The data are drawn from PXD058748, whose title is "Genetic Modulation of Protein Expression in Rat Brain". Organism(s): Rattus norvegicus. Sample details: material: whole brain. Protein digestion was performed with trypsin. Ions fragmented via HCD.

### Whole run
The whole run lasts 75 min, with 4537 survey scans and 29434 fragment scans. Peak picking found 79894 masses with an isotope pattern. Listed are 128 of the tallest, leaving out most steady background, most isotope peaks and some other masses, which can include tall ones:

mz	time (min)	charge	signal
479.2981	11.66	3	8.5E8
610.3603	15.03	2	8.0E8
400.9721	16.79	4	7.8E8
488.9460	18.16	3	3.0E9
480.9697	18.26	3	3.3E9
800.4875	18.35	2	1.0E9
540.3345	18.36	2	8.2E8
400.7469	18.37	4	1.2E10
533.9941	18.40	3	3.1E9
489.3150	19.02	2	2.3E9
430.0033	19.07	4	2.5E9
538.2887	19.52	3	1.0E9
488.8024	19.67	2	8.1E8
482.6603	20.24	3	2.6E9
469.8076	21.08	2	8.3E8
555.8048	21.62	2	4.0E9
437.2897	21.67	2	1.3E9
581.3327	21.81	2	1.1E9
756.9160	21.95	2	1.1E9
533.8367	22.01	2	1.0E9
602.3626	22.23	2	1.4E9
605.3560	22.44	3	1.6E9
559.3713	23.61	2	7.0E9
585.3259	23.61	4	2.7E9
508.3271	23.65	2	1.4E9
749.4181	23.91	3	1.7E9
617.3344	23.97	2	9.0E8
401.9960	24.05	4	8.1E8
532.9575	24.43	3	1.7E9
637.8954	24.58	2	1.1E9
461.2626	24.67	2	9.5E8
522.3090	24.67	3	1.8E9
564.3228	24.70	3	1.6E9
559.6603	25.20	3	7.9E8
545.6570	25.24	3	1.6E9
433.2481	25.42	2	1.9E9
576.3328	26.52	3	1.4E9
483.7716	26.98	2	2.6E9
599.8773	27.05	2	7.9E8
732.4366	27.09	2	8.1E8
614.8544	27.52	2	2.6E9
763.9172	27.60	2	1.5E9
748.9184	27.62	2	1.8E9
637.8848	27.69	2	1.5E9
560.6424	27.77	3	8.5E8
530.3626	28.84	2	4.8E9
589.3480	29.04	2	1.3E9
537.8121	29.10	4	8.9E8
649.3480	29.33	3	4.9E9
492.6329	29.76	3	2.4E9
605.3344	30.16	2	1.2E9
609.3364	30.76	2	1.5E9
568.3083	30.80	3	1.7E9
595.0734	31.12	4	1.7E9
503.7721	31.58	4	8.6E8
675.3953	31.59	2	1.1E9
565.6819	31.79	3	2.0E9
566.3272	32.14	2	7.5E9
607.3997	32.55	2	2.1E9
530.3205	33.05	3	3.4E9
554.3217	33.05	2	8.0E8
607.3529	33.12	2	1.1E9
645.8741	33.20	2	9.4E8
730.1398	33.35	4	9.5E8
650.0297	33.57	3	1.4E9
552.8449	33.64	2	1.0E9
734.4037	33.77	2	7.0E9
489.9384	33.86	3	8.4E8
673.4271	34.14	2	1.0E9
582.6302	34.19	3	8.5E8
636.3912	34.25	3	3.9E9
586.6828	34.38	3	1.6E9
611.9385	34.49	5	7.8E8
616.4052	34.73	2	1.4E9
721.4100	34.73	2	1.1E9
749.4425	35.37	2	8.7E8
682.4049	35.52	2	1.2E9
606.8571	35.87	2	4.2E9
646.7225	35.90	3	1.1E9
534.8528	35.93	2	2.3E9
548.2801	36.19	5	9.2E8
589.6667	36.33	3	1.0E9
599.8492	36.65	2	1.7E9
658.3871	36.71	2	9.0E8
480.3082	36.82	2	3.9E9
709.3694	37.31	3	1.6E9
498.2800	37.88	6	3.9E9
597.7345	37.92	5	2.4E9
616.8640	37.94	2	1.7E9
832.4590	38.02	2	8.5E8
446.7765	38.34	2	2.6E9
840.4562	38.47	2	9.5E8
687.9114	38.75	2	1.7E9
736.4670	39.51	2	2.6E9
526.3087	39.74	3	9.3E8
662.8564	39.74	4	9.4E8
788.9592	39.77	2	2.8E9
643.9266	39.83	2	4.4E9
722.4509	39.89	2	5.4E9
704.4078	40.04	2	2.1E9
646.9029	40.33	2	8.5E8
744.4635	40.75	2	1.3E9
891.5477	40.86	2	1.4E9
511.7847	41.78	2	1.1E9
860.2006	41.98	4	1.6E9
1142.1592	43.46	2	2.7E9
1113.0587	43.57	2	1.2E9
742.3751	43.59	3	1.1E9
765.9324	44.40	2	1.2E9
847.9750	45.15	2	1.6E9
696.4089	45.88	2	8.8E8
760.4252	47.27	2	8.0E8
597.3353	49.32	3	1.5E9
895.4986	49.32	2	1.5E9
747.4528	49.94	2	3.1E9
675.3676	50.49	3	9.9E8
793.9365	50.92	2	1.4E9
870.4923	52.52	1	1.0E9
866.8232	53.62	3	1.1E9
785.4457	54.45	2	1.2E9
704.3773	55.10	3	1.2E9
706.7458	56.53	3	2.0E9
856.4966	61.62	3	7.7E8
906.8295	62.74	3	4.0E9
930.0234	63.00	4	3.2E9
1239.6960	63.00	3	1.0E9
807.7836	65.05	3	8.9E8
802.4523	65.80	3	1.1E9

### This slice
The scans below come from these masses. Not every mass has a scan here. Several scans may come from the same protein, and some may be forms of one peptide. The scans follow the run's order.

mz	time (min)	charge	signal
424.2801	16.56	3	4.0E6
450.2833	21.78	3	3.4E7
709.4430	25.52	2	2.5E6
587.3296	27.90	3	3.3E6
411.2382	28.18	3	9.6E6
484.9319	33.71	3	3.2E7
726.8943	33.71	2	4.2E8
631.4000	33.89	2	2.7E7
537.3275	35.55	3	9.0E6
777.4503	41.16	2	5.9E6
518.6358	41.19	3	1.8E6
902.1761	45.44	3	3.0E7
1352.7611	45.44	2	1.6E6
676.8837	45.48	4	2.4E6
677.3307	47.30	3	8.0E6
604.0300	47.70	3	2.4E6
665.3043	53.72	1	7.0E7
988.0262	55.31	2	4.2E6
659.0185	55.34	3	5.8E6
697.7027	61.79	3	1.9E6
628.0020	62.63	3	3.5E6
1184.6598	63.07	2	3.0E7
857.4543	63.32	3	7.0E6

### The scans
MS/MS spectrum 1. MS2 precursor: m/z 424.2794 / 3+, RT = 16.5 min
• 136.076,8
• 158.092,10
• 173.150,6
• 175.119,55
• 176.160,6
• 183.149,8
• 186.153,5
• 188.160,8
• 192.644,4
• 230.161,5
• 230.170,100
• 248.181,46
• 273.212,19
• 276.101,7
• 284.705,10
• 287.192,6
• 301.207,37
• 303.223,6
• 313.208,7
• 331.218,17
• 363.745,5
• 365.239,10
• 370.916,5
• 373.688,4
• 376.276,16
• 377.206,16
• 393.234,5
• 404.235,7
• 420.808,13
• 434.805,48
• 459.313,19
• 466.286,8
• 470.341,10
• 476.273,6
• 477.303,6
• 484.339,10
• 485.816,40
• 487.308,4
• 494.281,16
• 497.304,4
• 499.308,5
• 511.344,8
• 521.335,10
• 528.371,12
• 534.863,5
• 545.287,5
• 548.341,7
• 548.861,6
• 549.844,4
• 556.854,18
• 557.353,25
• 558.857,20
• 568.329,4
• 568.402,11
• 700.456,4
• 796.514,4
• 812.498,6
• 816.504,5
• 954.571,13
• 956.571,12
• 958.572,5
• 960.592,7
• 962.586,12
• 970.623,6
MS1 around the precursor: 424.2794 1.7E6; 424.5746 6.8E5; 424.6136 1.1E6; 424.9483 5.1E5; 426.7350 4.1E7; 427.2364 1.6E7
Match: (+229.16)-APLK(+229.16)VER
Reliability: likely
Lower-ranked matches: none close
What each peak is:
ion	m/z
y(1)	175.119
y(6)	970.623
y(6) 2+	485.816
b(1)	301.207
b(3)	511.344
b(4) 2+	434.805
b(5) 2+	484.339
b(6) 2+	548.861
y(1)-NH3	158.092
y(6)-NH3 2+	477.303
a(1)	273.212
internal PLK(+229.16)	568.402
internal PLK(+229.16)VE	796.514
intact tag	230.170

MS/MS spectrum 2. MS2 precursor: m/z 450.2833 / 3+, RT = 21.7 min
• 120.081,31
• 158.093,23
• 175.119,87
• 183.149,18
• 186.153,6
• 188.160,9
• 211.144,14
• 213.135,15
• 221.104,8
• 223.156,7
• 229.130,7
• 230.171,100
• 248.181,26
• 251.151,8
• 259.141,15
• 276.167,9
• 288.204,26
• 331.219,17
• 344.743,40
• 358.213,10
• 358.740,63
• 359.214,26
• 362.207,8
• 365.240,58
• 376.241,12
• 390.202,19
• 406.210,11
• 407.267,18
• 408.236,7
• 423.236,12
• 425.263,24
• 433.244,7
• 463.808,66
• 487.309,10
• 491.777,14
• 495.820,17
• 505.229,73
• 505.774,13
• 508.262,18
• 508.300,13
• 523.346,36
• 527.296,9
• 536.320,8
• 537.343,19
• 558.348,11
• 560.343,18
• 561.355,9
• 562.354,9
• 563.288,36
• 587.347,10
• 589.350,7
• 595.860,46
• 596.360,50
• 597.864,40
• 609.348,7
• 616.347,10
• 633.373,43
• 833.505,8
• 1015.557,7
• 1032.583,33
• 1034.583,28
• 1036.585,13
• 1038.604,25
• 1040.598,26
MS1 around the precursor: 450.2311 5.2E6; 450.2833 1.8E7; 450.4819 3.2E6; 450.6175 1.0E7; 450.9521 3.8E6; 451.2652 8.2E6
Match: (+229.16)-EK(+229.16)PLFTR
Reliability: near certain
Lower-ranked matches: none close
What each peak is:
ion	m/z
y(1)	175.119
y(2)	276.167
y(3)	423.236
y(4)	536.320
y(5)	633.373
y(6) 2+	495.820
b(1)	359.214
b(2) 2+	358.740
b(3) 2+	407.267
b(4) 2+	463.808
b(5) 2+	537.343
y(1)-NH3	158.093
y(2)-NH3	259.141
y(3)-NH3	406.210
y(5)-NH3	616.347
y(6)-NH3 2+	487.309
a(1)	331.219
internal PLF	358.213
internal LFT	362.207
imm F	120.081
intact tag	230.171

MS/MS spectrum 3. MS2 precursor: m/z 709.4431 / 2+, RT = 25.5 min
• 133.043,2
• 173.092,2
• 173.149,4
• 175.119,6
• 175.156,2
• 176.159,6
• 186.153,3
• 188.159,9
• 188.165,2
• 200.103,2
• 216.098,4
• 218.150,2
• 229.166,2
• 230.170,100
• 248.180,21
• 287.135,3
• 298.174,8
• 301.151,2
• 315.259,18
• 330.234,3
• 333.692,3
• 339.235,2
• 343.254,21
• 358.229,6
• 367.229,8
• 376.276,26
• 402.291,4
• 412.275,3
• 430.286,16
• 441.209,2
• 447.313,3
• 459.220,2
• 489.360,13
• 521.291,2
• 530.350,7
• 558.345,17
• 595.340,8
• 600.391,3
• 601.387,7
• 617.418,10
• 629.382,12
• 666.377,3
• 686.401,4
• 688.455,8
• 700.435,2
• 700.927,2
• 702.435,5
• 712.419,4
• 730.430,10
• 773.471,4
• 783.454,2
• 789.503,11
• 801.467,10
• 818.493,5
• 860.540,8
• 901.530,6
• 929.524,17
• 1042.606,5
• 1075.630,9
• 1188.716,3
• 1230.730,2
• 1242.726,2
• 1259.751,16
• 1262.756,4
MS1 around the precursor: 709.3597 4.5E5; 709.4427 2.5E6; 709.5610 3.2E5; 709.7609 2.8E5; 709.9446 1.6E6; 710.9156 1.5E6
Match: (+229.16)-ISQATAQIK(+229.16)
Reliability: near certain
Lower-ranked matches: none close
What each peak is:
ion	m/z
y(1)	376.276
y(2)	489.360
y(3)	617.418
y(4)	688.455
y(5)	789.503
y(6)	860.540
y(8)	1075.630
b(1)	343.254
b(2)	430.286
b(3)	558.345
b(4)	629.382
b(5)	730.430
b(6)	801.467
b(7)	929.524
b(8)	1042.606
y(3)-NH3	600.391
b(2)-H2O	412.275
b(5)-H2O	712.419
b(6)-H2O	783.454
a(1)	315.259
a(2)	402.291
a(3)	530.350
a(4)	601.387
a(5)	702.435
a(6)	773.471
a(7)	901.530
p-H2O 2+	700.435
p-NH3 2+	700.927
internal AT	173.092
internal QA	200.103
internal SQ	216.098
internal SQA	287.135
internal QAT	301.151
intact tag	230.170

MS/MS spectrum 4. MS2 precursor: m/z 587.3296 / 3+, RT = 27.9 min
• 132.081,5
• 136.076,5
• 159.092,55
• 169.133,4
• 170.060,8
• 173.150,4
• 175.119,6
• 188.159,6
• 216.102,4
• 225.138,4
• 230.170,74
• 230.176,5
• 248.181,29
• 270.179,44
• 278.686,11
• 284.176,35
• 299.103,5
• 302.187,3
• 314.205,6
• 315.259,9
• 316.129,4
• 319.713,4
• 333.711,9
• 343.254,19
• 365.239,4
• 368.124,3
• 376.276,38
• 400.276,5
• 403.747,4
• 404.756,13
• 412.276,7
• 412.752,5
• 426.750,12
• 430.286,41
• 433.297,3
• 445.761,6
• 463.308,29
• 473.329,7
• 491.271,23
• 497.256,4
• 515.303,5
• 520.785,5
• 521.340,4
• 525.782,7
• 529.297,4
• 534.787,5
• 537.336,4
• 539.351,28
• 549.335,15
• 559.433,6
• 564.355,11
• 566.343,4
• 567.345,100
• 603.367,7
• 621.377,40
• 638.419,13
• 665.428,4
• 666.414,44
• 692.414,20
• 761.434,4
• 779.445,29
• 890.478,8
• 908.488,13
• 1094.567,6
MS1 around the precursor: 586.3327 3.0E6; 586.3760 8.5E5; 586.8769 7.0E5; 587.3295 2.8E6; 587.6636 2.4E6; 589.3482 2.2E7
Match: (+229.16)-ISHVWESAGTSK(+229.16)
Reliability: near certain
Lower-ranked matches: none close
What each peak is:
ion	m/z
y(1)	376.276
y(2)	463.308
y(3)	564.355
y(4)	621.377
y(5)	692.414
y(6)	779.445
y(7)	908.488
y(8)	1094.567
b(1)	343.254
b(2)	430.286
b(3)	567.345
b(3) 2+	284.176
b(4)	666.414
b(4) 2+	333.711
b(5) 2+	426.750
b(6) 2+	491.271
b(7) 2+	534.787
y(4)-H2O	603.367
y(4)-H2O 2+	302.187
y(6)-H2O	761.434
y(7)-H2O	890.478
b(2)-H2O	412.276
b(3)-H2O	549.335
b(7)-H2O 2+	525.782
a(1)	315.259
a(3)	539.351
a(4)	638.419
internal WE	316.129
imm W	159.092
intact tag	230.170

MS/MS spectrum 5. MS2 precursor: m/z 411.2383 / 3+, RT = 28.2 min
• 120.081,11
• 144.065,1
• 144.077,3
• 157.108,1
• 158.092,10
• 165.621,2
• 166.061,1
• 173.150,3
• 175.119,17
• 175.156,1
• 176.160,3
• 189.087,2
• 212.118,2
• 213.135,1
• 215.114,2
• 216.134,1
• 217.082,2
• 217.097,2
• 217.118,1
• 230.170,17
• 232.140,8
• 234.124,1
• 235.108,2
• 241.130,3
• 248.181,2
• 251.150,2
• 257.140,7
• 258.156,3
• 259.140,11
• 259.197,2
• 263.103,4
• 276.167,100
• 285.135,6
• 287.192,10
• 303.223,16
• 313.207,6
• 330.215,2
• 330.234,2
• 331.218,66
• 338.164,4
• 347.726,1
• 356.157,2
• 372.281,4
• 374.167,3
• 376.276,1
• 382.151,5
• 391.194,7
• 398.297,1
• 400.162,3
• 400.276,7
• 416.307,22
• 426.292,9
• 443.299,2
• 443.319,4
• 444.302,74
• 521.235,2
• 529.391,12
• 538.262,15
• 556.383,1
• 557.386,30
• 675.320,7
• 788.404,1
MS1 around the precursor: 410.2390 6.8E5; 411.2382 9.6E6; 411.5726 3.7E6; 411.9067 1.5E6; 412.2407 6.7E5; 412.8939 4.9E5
Match: (+229.16)-TLLHFDTR
Reliability: near certain
Lower-ranked matches: none close
What each peak is:
ion	m/z
y(1)	175.119
y(2)	276.167
y(3)	391.194
y(4)	538.262
y(5)	675.320
y(5) 2+	338.164
y(6)	788.404
b(1)	331.218
b(2)	444.302
b(3)	557.386
b(4) 2+	347.726
y(1)-H2O	157.108
y(1)-NH3	158.092
y(2)-H2O	258.156
y(2)-NH3	259.140
y(3)-NH3	374.167
y(4)-NH3	521.235
b(2)-H2O	426.292
a(1)	303.223
a(2)	416.307
a(3)	529.391
internal DT-CO	189.087
internal DT	217.082
internal FD-CO	235.108
internal LH	251.150
internal HF-CO	257.140
internal FD	263.103
internal HF	285.135
internal HFD	400.162
imm F	120.081
intact tag	230.170

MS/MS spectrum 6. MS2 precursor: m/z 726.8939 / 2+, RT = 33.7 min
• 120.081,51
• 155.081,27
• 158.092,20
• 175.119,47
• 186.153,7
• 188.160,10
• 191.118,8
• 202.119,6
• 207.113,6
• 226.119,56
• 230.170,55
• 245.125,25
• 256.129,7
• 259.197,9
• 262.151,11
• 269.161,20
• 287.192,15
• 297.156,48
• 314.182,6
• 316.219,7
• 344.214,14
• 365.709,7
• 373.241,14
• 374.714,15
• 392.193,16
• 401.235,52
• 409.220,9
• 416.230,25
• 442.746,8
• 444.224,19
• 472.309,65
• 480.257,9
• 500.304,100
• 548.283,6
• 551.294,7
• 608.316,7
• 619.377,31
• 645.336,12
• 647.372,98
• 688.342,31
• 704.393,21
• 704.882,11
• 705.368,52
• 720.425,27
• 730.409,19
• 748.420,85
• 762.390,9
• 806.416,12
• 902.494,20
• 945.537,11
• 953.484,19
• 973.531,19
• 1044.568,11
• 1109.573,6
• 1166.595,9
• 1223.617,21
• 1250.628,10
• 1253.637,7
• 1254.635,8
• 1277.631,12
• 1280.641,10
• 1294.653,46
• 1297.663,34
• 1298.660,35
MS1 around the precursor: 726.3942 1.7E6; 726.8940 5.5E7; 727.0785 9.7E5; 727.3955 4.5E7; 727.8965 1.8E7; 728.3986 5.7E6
Match: (+229.16)-GGGVFTPGAAFSR
Reliability: near certain
Lower-ranked matches: none close
What each peak is:
ion	m/z
y(1)	175.119
y(2)	262.151
y(3)	409.220
y(4)	480.257
y(5)	551.294
y(6)	608.316
y(7)	705.368
y(8)	806.416
y(9)	953.484
y(11)	1109.573
y(12)	1166.595
b(1)	287.192
b(2)	344.214
b(3)	401.235
b(4)	500.304
b(5)	647.372
b(6)	748.420
b(8)	902.494
b(9)	973.531
b(10)	1044.568
y(1)-NH3	158.092
y(2)-NH3	245.125
y(3)-NH3	392.193
y(7)-NH3	688.342
b(6)-H2O	730.409
a(1)	259.197
a(2)	316.219
a(3)	373.241
a(4)	472.309
a(5)	619.377
a(6)	720.425
a(9)	945.537
internal PG	155.081
internal PGA	226.119
internal TPG	256.129
internal PGAA	297.156
internal PGAAF	444.224
imm F	120.081
intact tag	230.170

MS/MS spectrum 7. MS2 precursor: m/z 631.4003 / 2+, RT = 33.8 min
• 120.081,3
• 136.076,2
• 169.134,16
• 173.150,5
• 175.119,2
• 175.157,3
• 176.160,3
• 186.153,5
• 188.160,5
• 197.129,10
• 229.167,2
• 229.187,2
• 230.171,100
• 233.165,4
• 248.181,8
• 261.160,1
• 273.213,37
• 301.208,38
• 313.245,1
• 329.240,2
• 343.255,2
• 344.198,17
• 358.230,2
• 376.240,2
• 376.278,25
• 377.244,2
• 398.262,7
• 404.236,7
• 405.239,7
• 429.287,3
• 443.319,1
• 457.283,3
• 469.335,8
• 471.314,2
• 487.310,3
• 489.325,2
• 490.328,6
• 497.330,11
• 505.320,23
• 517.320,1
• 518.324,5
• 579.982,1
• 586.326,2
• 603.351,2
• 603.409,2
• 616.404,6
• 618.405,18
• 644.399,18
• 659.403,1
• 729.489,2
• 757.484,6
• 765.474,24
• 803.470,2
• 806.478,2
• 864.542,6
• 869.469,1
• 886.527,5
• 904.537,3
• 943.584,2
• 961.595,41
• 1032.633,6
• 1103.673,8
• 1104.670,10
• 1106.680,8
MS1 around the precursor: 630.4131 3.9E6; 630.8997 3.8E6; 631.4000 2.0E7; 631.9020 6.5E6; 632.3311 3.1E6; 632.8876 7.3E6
Match: (+229.16)-APVFIEK(+229.16)
Reliability: near certain
Lower-ranked matches: none close
What each peak is:
ion	m/z
y(1)	376.278
y(2)	505.320
y(3)	618.405
y(4)	765.474
y(5)	864.542
y(6)	961.595
b(1)	301.208
b(2)	398.262
b(3)	497.330
b(4)	644.399
b(5)	757.484
b(6)	886.527
y(2)-H2O	487.310
y(6)-H2O	943.584
a(1)	273.213
a(3)	469.335
a(4)	616.404
a(5)	729.489
internal PV-CO	169.134
internal PV	197.129
internal FI-CO	233.165
internal FI	261.160
internal PVF	344.198
internal PVFI	457.283
internal PVFIE	586.326
imm F	120.081
intact tag	230.171

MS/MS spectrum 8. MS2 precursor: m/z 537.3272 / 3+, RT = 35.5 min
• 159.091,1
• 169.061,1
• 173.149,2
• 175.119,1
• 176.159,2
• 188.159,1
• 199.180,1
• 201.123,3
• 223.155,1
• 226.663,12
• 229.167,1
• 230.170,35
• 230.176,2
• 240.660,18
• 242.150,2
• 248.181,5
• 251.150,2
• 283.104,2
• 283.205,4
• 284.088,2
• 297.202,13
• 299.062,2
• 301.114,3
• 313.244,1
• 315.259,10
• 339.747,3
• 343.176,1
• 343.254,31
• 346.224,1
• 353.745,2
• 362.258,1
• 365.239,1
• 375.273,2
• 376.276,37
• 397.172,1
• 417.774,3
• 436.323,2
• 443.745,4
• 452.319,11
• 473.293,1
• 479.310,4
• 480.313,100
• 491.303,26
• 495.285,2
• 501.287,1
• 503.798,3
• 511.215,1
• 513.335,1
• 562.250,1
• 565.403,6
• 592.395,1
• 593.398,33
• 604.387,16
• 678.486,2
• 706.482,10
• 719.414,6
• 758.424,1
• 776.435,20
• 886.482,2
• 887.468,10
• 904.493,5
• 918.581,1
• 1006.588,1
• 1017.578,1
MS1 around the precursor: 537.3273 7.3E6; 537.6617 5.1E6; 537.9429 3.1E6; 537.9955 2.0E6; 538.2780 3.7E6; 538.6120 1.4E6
Match: (+229.16)-IHLLQGDLDK(+229.16)
Reliability: near certain
Lower-ranked matches: none close
What each peak is:
ion	m/z
y(1)	376.276
y(2)	491.303
y(3)	604.387
y(4)	719.414
y(5)	776.435
y(6)	904.493
y(7)	1017.578
b(1)	343.254
b(2)	480.313
b(2) 2+	240.660
b(3)	593.398
b(3) 2+	297.202
b(4)	706.482
b(4) 2+	353.745
b(5) 2+	417.774
b(7)	1006.588
b(7) 2+	503.798
y(2)-H2O	473.293
y(5)-H2O	758.424
y(6)-H2O	886.482
y(6)-NH3	887.468
y(6)-H2O 2+	443.745
b(7)-NH3 2+	495.285
a(1)	315.259
a(2)	452.319
a(3)	565.403
a(4)	678.486
internal HL-CO	223.155
internal LQ	242.150
internal HL	251.150
internal QGD	301.114
intact tag	230.170

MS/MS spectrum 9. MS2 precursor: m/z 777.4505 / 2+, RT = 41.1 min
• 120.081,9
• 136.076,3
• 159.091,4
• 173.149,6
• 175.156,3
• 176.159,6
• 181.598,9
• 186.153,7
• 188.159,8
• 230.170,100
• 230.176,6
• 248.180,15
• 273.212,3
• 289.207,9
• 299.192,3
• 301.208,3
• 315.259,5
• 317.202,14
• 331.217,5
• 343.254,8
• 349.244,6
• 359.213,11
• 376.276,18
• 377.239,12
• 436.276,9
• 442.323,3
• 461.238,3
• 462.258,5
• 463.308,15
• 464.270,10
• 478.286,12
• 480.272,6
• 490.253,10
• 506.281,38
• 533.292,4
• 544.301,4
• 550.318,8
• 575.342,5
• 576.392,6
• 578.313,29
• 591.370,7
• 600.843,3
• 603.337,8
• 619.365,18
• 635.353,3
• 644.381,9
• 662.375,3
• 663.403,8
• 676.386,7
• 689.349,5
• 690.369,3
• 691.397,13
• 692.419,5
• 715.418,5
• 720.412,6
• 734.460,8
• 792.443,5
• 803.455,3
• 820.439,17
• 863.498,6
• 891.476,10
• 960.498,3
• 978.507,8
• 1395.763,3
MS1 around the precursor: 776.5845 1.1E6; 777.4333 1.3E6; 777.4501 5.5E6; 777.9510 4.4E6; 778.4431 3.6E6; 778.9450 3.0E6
Match: (+229.16)-SFNLEASLSK(+229.16)
Reliability: near certain
Lower-ranked matches: none close
What each peak is:
ion	m/z
y(1)	376.276
y(2)	463.308
y(3)	576.392
y(5)	734.460
y(6)	863.498
b(1)	317.202
b(2)	464.270
b(3)	578.313
b(4)	691.397
b(5)	820.439
b(6)	891.476
b(7)	978.507
b(7)-H2O	960.498
a(1)	289.207
a(2)	436.276
a(3)	550.318
a(4)	663.403
a(5)	792.443
imm F	120.081
intact tag	230.170

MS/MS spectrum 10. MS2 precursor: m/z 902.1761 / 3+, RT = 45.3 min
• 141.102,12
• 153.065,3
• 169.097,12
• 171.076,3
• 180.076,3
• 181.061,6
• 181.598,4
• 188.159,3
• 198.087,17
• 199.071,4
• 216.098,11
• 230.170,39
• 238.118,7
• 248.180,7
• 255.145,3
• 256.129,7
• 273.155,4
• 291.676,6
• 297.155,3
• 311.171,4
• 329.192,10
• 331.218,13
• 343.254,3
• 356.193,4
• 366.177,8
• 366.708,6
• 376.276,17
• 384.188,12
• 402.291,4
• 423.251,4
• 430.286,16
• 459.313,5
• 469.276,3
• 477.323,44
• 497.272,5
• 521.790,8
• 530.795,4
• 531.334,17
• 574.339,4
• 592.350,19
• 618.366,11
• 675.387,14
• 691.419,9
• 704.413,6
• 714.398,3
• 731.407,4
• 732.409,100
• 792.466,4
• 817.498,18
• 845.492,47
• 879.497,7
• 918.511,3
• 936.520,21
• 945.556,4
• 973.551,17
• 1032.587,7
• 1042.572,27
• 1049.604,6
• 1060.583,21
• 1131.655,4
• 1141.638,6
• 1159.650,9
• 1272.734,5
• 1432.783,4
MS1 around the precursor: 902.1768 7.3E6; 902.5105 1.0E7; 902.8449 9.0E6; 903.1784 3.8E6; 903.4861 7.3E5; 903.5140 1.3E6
Match: (+229.16)-TVTSGGIQSVLPASQLGSTVDTK(+229.16)
Reliability: near certain
Lower-ranked matches: none close
What each peak is:
ion	m/z
y(1)	376.276
y(2)	477.323
y(3)	592.350
y(4)	691.419
y(5)	792.466
y(6)	879.497
y(7)	936.520
y(8)	1049.604
y(12)	1432.783
b(1)	331.218
b(2)	430.286
b(3)	531.334
b(4)	618.366
b(5)	675.387
b(6)	732.409
b(7)	845.492
b(8)	973.551
b(9)	1060.583
b(10)	1159.650
b(11)	1272.734
y(2)-H2O	459.313
y(3)-H2O	574.339
y(7)-H2O	918.511
b(6)-H2O	714.398
b(9)-H2O	1042.572
b(10)-H2O	1141.638
a(2)	402.291
a(6)	704.413
a(7)	817.498
a(8)	945.556
a(9)	1032.587
a(10)	1131.655
internal PA-CO	141.102
internal PA	169.097
internal QS-H2O	198.087
internal QS	216.098
internal PAS-H2O	238.118
internal PAS	256.129
internal GGIQ	356.193
internal PASQ	384.188
internal PASQL	497.272
intact tag	230.170

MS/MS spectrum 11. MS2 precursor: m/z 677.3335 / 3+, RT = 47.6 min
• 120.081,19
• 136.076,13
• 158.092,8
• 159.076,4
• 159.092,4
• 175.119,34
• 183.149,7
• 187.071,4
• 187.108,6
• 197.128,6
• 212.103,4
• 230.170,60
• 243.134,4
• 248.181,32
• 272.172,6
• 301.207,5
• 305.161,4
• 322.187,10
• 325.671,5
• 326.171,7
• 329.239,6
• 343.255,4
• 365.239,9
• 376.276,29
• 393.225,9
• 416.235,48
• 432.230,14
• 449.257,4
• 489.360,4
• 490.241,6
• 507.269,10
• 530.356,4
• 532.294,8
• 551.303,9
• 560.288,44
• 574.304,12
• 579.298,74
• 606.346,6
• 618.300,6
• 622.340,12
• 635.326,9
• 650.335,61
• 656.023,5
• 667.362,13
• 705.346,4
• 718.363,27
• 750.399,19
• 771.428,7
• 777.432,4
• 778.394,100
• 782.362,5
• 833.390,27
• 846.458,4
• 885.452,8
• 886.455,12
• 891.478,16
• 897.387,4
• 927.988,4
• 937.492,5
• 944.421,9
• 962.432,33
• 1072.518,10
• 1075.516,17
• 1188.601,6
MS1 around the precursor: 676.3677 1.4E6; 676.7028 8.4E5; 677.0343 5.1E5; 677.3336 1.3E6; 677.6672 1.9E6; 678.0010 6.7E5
Match: (+229.16)-ADYAQLLEDM(+15.99)QNAFR
Reliability: near certain
Lower-ranked matches: none close
What each peak is:
ion	m/z
y(1)	175.119
y(2)	322.187
y(3)	393.225
y(4)	507.269
y(5)	635.326
y(6)	782.362
y(7)	897.387
b(1)	301.207
b(2)	416.235
b(3)	579.298
b(4)	650.335
b(5)	778.394
b(6)	891.478
y(1)-NH3	158.092
y(2)-NH3	305.161
y(4)-NH3	490.241
y(5)-NH3	618.300
y(6)-CH4SO	718.363
y(7)-CH4SO	833.390
y(8)-CH4SO	962.432
y(9)-CH4SO	1075.516
y(10)-CH4SO	1188.601
a(3)	551.303
a(4)	622.340
a(5)	750.399
internal LE	243.134
imm F	120.081
imm Y	136.076
intact tag	230.170

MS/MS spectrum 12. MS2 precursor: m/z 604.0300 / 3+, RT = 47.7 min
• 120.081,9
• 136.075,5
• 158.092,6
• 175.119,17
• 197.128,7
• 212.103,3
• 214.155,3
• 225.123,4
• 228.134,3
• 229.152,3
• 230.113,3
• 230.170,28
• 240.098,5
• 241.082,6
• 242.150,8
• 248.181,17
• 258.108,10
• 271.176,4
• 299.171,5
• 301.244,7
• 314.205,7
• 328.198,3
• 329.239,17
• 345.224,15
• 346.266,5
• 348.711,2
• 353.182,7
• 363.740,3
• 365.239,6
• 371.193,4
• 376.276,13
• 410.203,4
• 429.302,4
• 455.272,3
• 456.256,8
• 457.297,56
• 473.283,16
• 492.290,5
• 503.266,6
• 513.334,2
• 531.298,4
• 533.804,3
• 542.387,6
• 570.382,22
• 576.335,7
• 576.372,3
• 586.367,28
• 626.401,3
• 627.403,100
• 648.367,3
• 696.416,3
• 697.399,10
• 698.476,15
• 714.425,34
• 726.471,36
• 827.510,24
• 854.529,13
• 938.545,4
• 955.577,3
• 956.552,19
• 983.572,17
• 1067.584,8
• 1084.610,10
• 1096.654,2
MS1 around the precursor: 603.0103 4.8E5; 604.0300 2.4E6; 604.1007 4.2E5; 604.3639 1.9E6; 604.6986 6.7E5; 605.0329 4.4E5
Match: (+229.16)-VQLGVQELQLQGLR
Reliability: near certain
Lower-ranked matches: none close
What each peak is:
ion	m/z
y(1)	175.119
y(3)	345.224
y(4)	473.283
y(5)	586.367
y(6)	714.425
y(7)	827.510
y(8)	956.552
y(9)	1084.610
b(1)	329.239
b(2)	457.297
b(3)	570.382
b(4)	627.403
b(5)	726.471
b(6)	854.529
b(7)	983.572
b(8)	1096.654
y(1)-NH3	158.092
y(2)-NH3	271.176
y(3)-NH3	328.198
y(4)-H2O	455.272
y(4)-NH3	456.256
y(6)-NH3	697.399
y(8)-H2O	938.545
y(9)-NH3	1067.584
y(9)-H2O 2+	533.804
a(1)	301.244
a(2)	429.302
a(3)	542.387
a(5)	698.476
a(7)	955.577
internal QL-CO	214.155
internal VQ	228.134
internal QE-CO	230.113
internal QE-H2O	240.098
internal QL	242.150
internal QE	258.108
internal QLG	299.171
internal QEL-H2O	353.182
internal QEL	371.193
intact tag	230.170

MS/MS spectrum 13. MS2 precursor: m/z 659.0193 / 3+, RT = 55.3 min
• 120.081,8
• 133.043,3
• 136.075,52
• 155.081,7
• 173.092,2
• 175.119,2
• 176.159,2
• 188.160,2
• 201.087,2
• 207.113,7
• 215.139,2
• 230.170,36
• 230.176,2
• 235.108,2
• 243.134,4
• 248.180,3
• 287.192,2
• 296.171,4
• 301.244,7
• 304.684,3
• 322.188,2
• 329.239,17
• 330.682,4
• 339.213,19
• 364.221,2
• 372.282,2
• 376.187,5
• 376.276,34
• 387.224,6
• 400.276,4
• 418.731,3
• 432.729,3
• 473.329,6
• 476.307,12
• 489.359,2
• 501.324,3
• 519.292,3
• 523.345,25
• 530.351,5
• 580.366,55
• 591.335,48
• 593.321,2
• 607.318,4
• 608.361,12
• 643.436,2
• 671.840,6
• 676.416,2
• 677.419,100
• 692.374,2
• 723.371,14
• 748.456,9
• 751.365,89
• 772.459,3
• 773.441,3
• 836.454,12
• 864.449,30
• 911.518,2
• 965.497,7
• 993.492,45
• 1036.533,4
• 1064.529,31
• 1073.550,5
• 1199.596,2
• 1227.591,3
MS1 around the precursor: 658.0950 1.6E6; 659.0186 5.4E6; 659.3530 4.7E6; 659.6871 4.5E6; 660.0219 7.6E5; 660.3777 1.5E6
Match: (+229.16)-VFDC(+57.02)IEAYAPGFK(+229.16)
Reliability: near certain
Lower-ranked matches: none close
What each peak is:
ion	m/z
y(1)	376.276
y(2)	523.345
y(3)	580.366
y(4)	677.419
y(4) 2+	339.213
y(5)	748.456
y(6)	911.518
b(1)	329.239
b(2)	476.307
b(3)	591.335
b(4)	751.365
b(5)	864.449
b(6)	993.492
b(7)	1064.529
b(8)	1227.591
a(1)	301.244
a(4)	723.371
a(5)	836.454
a(6)	965.497
a(7)	1036.533
a(8)	1199.596
internal PG	155.081
internal EA-CO	173.092
internal EA	201.087
internal AY-CO	207.113
internal IE-CO	215.139
internal AY	235.108
internal IE	243.134
imm F	120.081
imm C(cam)	133.043
imm Y	136.075
intact tag	230.170
Likely interfering peptide: (+229.16)-VMAGALEGDIFIGPK(+229.16) (3+, m/z 659.38): y(2) 473.329, y(3) 530.351, y(4) 643.436, b(6) 772.459, b(9) 1073.550

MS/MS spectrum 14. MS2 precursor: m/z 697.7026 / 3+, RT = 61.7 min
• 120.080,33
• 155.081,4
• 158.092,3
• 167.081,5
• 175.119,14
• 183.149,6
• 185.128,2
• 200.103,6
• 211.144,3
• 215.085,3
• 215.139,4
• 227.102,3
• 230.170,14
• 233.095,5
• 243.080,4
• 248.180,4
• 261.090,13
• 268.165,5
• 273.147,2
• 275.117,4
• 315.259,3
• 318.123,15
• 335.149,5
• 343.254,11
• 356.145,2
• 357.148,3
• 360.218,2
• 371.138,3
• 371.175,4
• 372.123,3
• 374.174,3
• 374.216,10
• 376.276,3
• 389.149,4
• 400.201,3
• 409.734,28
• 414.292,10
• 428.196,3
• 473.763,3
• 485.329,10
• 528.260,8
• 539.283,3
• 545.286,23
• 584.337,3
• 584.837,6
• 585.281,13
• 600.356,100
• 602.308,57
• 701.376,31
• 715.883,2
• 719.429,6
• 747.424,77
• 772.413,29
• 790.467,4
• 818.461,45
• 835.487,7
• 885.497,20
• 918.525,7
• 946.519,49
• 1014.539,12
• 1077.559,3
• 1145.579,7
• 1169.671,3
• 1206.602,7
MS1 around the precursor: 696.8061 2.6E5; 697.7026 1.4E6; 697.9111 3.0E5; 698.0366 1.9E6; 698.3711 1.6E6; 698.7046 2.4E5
Match: (+229.16)-LAADFAQMELAVGPLC(+57.02)R
Reliability: near certain
Lower-ranked matches: none close
What each peak is:
ion	m/z
y(1)	175.119
y(2)	335.149
y(4)	545.286
y(4) 2+	273.147
y(5)	602.308
y(6)	701.376
y(7)	772.413
y(8)	885.497
y(9)	1014.539
y(10)	1145.579
b(1)	343.254
b(2)	414.292
b(3)	485.329
b(4)	600.356
b(5)	747.424
b(6)	818.461
b(7)	946.519
b(8)	1077.559
b(9)	1206.602
y(1)-NH3	158.092
y(2)-NH3	318.123
y(4)-NH3	528.260
y(5)-NH3	585.281
a(1)	315.259
a(5)	719.429
a(6)	790.467
a(7)	918.525
internal GP	155.081
internal PL-CO	183.149
internal LA	185.128
internal AQ	200.103
internal PL	211.144
internal ME-CO	233.095
internal ME-H2O	243.080
internal ME	261.090
internal GPL	268.165
internal QME-H2O	371.138
internal PLC(+57.02)	371.175
internal MEL	374.174
internal QME	389.149
internal GPLC(+57.02)	428.196
imm F	120.080
intact tag	230.170

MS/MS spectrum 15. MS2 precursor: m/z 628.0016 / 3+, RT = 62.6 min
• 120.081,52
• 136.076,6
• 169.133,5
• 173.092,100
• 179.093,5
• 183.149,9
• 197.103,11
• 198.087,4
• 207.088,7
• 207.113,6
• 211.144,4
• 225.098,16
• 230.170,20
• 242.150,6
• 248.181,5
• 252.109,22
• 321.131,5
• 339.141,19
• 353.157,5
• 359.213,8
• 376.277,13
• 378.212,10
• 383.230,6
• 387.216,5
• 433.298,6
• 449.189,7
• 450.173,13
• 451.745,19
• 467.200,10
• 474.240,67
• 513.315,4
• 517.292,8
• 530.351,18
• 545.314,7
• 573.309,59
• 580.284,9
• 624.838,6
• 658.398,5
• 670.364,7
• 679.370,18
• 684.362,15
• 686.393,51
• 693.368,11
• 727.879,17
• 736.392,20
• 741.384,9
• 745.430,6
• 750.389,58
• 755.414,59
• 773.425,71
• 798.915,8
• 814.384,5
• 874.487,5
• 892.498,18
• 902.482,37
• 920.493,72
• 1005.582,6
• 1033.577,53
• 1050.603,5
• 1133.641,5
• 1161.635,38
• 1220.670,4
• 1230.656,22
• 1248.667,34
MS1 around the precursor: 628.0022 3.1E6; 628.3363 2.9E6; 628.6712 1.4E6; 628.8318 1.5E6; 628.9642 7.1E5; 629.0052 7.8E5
Match: (+229.16)-EDVLSFIQSHNPLGP
Reliability: near certain
Lower-ranked matches: none close
What each peak is:
ion	m/z
y(2)	173.092
y(4)	383.230
b(1)	359.213
b(2)	474.240
b(3)	573.309
b(4)	686.393
b(5)	773.425
b(6)	920.493
b(7)	1033.577
b(8)	1161.635
b(9)	1248.667
b(10) 2+	693.368
b(11) 2+	750.389
b(12) 2+	798.915
b(5)-H2O	755.414
b(6)-H2O	902.482
b(9)-H2O	1230.656
b(10)-H2O 2+	684.362
b(11)-H2O 2+	741.384
a(3)	545.314
a(4)	658.398
a(5)	745.430
a(6)	892.498
a(7)	1005.582
a(8)	1133.641
a(9)	1220.670
internal PL-CO	183.149
internal SH-CO	197.103
internal SH-H2O	207.088
internal PL	211.144
internal SH	225.098
internal IQ	242.150
internal HN	252.109
internal SHN-H2O	321.131
internal SHN	339.141
internal QSH	353.157
internal QSHN	467.200
imm F	120.081
intact tag	230.170

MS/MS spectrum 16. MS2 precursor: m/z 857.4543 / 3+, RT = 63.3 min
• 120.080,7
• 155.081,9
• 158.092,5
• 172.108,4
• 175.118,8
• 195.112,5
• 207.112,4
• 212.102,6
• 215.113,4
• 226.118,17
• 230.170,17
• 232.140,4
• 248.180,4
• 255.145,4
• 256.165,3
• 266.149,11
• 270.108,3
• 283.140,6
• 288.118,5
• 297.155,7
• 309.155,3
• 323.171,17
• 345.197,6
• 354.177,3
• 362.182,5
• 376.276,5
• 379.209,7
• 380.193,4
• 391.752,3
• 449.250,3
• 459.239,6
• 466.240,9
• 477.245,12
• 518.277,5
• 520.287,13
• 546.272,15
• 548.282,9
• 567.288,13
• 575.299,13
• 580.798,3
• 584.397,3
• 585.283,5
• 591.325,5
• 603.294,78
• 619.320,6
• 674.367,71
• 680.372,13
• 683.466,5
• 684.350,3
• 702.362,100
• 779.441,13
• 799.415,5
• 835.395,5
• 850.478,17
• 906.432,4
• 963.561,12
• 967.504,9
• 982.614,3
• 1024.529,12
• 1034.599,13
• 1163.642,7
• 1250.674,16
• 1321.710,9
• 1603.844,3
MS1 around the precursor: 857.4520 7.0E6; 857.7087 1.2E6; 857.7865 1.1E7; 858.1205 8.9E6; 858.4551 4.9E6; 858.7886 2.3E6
Match: (+229.16)-DGGSGVPPAGPGAASEALAVLTSFGR
Reliability: near certain
Lower-ranked matches: none close
What each peak is:
ion	m/z
y(1)	175.118
y(2)	232.140
y(3)	379.209
y(4)	466.240
y(5)	567.288
y(6)	680.372
y(7)	779.441
y(8)	850.478
y(9)	963.561
y(10)	1034.599
y(11)	1163.642
y(12)	1250.674
y(13)	1321.710
y(17)	1603.844
b(1)	345.197
b(3)	459.239
b(4)	546.272
b(5)	603.294
b(6)	702.362
b(7)	799.415
b(9)	967.504
b(10)	1024.529
y(1)-NH3	158.092
y(2)-NH3	215.113
y(3)-NH3	362.182
b(5)-H2O	585.283
b(6)-H2O	684.350
a(4)	518.277
a(5)	575.299
a(6)	674.367
internal GP	155.081
internal PP	195.112
internal GPG	212.102
internal PAG	226.118
internal ALA	256.165
internal PPA	266.149
internal ASE-H2O	270.108
internal AGPG	283.140
internal ASE	288.118
internal PGAA	297.155
internal PPAG	323.171
internal PAGPG	380.193
internal PPAGPG	477.245
imm F	120.080
intact tag	230.170

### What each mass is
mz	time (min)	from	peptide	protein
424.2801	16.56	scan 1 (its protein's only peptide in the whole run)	(+229.16)-APLK(+229.16)VER (uncertain)	Arhgef33, if the peptide is right (rests on one peptide)
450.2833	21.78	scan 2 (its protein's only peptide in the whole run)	(+229.16)-EK(+229.16)PLFTR	Magi2 (rests on one peptide)
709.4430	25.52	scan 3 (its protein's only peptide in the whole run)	(+229.16)-ISQATAQIK(+229.16)	Stx12 (rests on one peptide)
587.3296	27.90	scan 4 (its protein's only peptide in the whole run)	(+229.16)-ISHVWESAGTSK(+229.16)	Mertk (rests on one peptide)
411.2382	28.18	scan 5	(+229.16)-TLLHFDTR	Vps8
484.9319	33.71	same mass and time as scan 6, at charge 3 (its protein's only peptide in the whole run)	(+229.16)-GGGVFTPGAAFSR	Sccpdh (rests on one peptide)
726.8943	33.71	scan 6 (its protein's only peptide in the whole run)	(+229.16)-GGGVFTPGAAFSR	Sccpdh (rests on one peptide)
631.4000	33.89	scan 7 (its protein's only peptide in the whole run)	(+229.16)-APVFIEK(+229.16)	Palld (rests on one peptide)
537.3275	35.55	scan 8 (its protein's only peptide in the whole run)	(+229.16)-IHLLQGDLDK(+229.16)	Bbs4 (rests on one peptide)
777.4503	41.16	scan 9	(+229.16)-SFNLEASLSK(+229.16)	Vps8
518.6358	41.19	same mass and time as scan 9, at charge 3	(+229.16)-SFNLEASLSK(+229.16)	Vps8
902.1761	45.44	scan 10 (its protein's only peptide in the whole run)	(+229.16)-TVTSGGIQSVLPASQLGSTVDTK(+229.16)	Rab11fip5 (rests on one peptide)
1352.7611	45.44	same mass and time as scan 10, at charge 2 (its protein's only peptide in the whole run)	(+229.16)-TVTSGGIQSVLPASQLGSTVDTK(+229.16)	Rab11fip5 (rests on one peptide)
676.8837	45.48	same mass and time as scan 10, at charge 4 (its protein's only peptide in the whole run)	(+229.16)-TVTSGGIQSVLPASQLGSTVDTK(+229.16)	Rab11fip5 (rests on one peptide)
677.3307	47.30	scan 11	(+229.16)-ADYAQLLEDM(+15.99)QNAFR	Atp6v1a
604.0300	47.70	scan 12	(+229.16)-VQLGVQELQLQGLR	Kifc2
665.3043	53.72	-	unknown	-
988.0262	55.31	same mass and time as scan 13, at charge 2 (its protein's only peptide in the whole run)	(+229.16)-VFDC(+57.02)IEAYAPGFK(+229.16)	Pyroxd2 (rests on one peptide)
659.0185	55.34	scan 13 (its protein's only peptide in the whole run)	(+229.16)-VFDC(+57.02)IEAYAPGFK(+229.16)	Pyroxd2 (rests on one peptide)
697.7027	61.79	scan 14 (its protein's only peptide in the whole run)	(+229.16)-LAADFAQMELAVGPLC(+57.02)R	Conserved oligomeric Golgi complex subunit 5 (A6HB54) (rests on one peptide)
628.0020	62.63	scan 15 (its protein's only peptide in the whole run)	(+229.16)-EDVLSFIQSHNPLGP	Cmtr1 (rests on one peptide)
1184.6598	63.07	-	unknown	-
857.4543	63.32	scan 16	(+229.16)-DGGSGVPPAGPGAASEALAVLTSFGR	Esyt1

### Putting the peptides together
- Scans 5 and 9: 2 peptides of VPS8 subunit of CORVET complex (Vps8, A0A8I5XWN5). These scans cover residues 26-35 and 777-784 of its 1431 residues.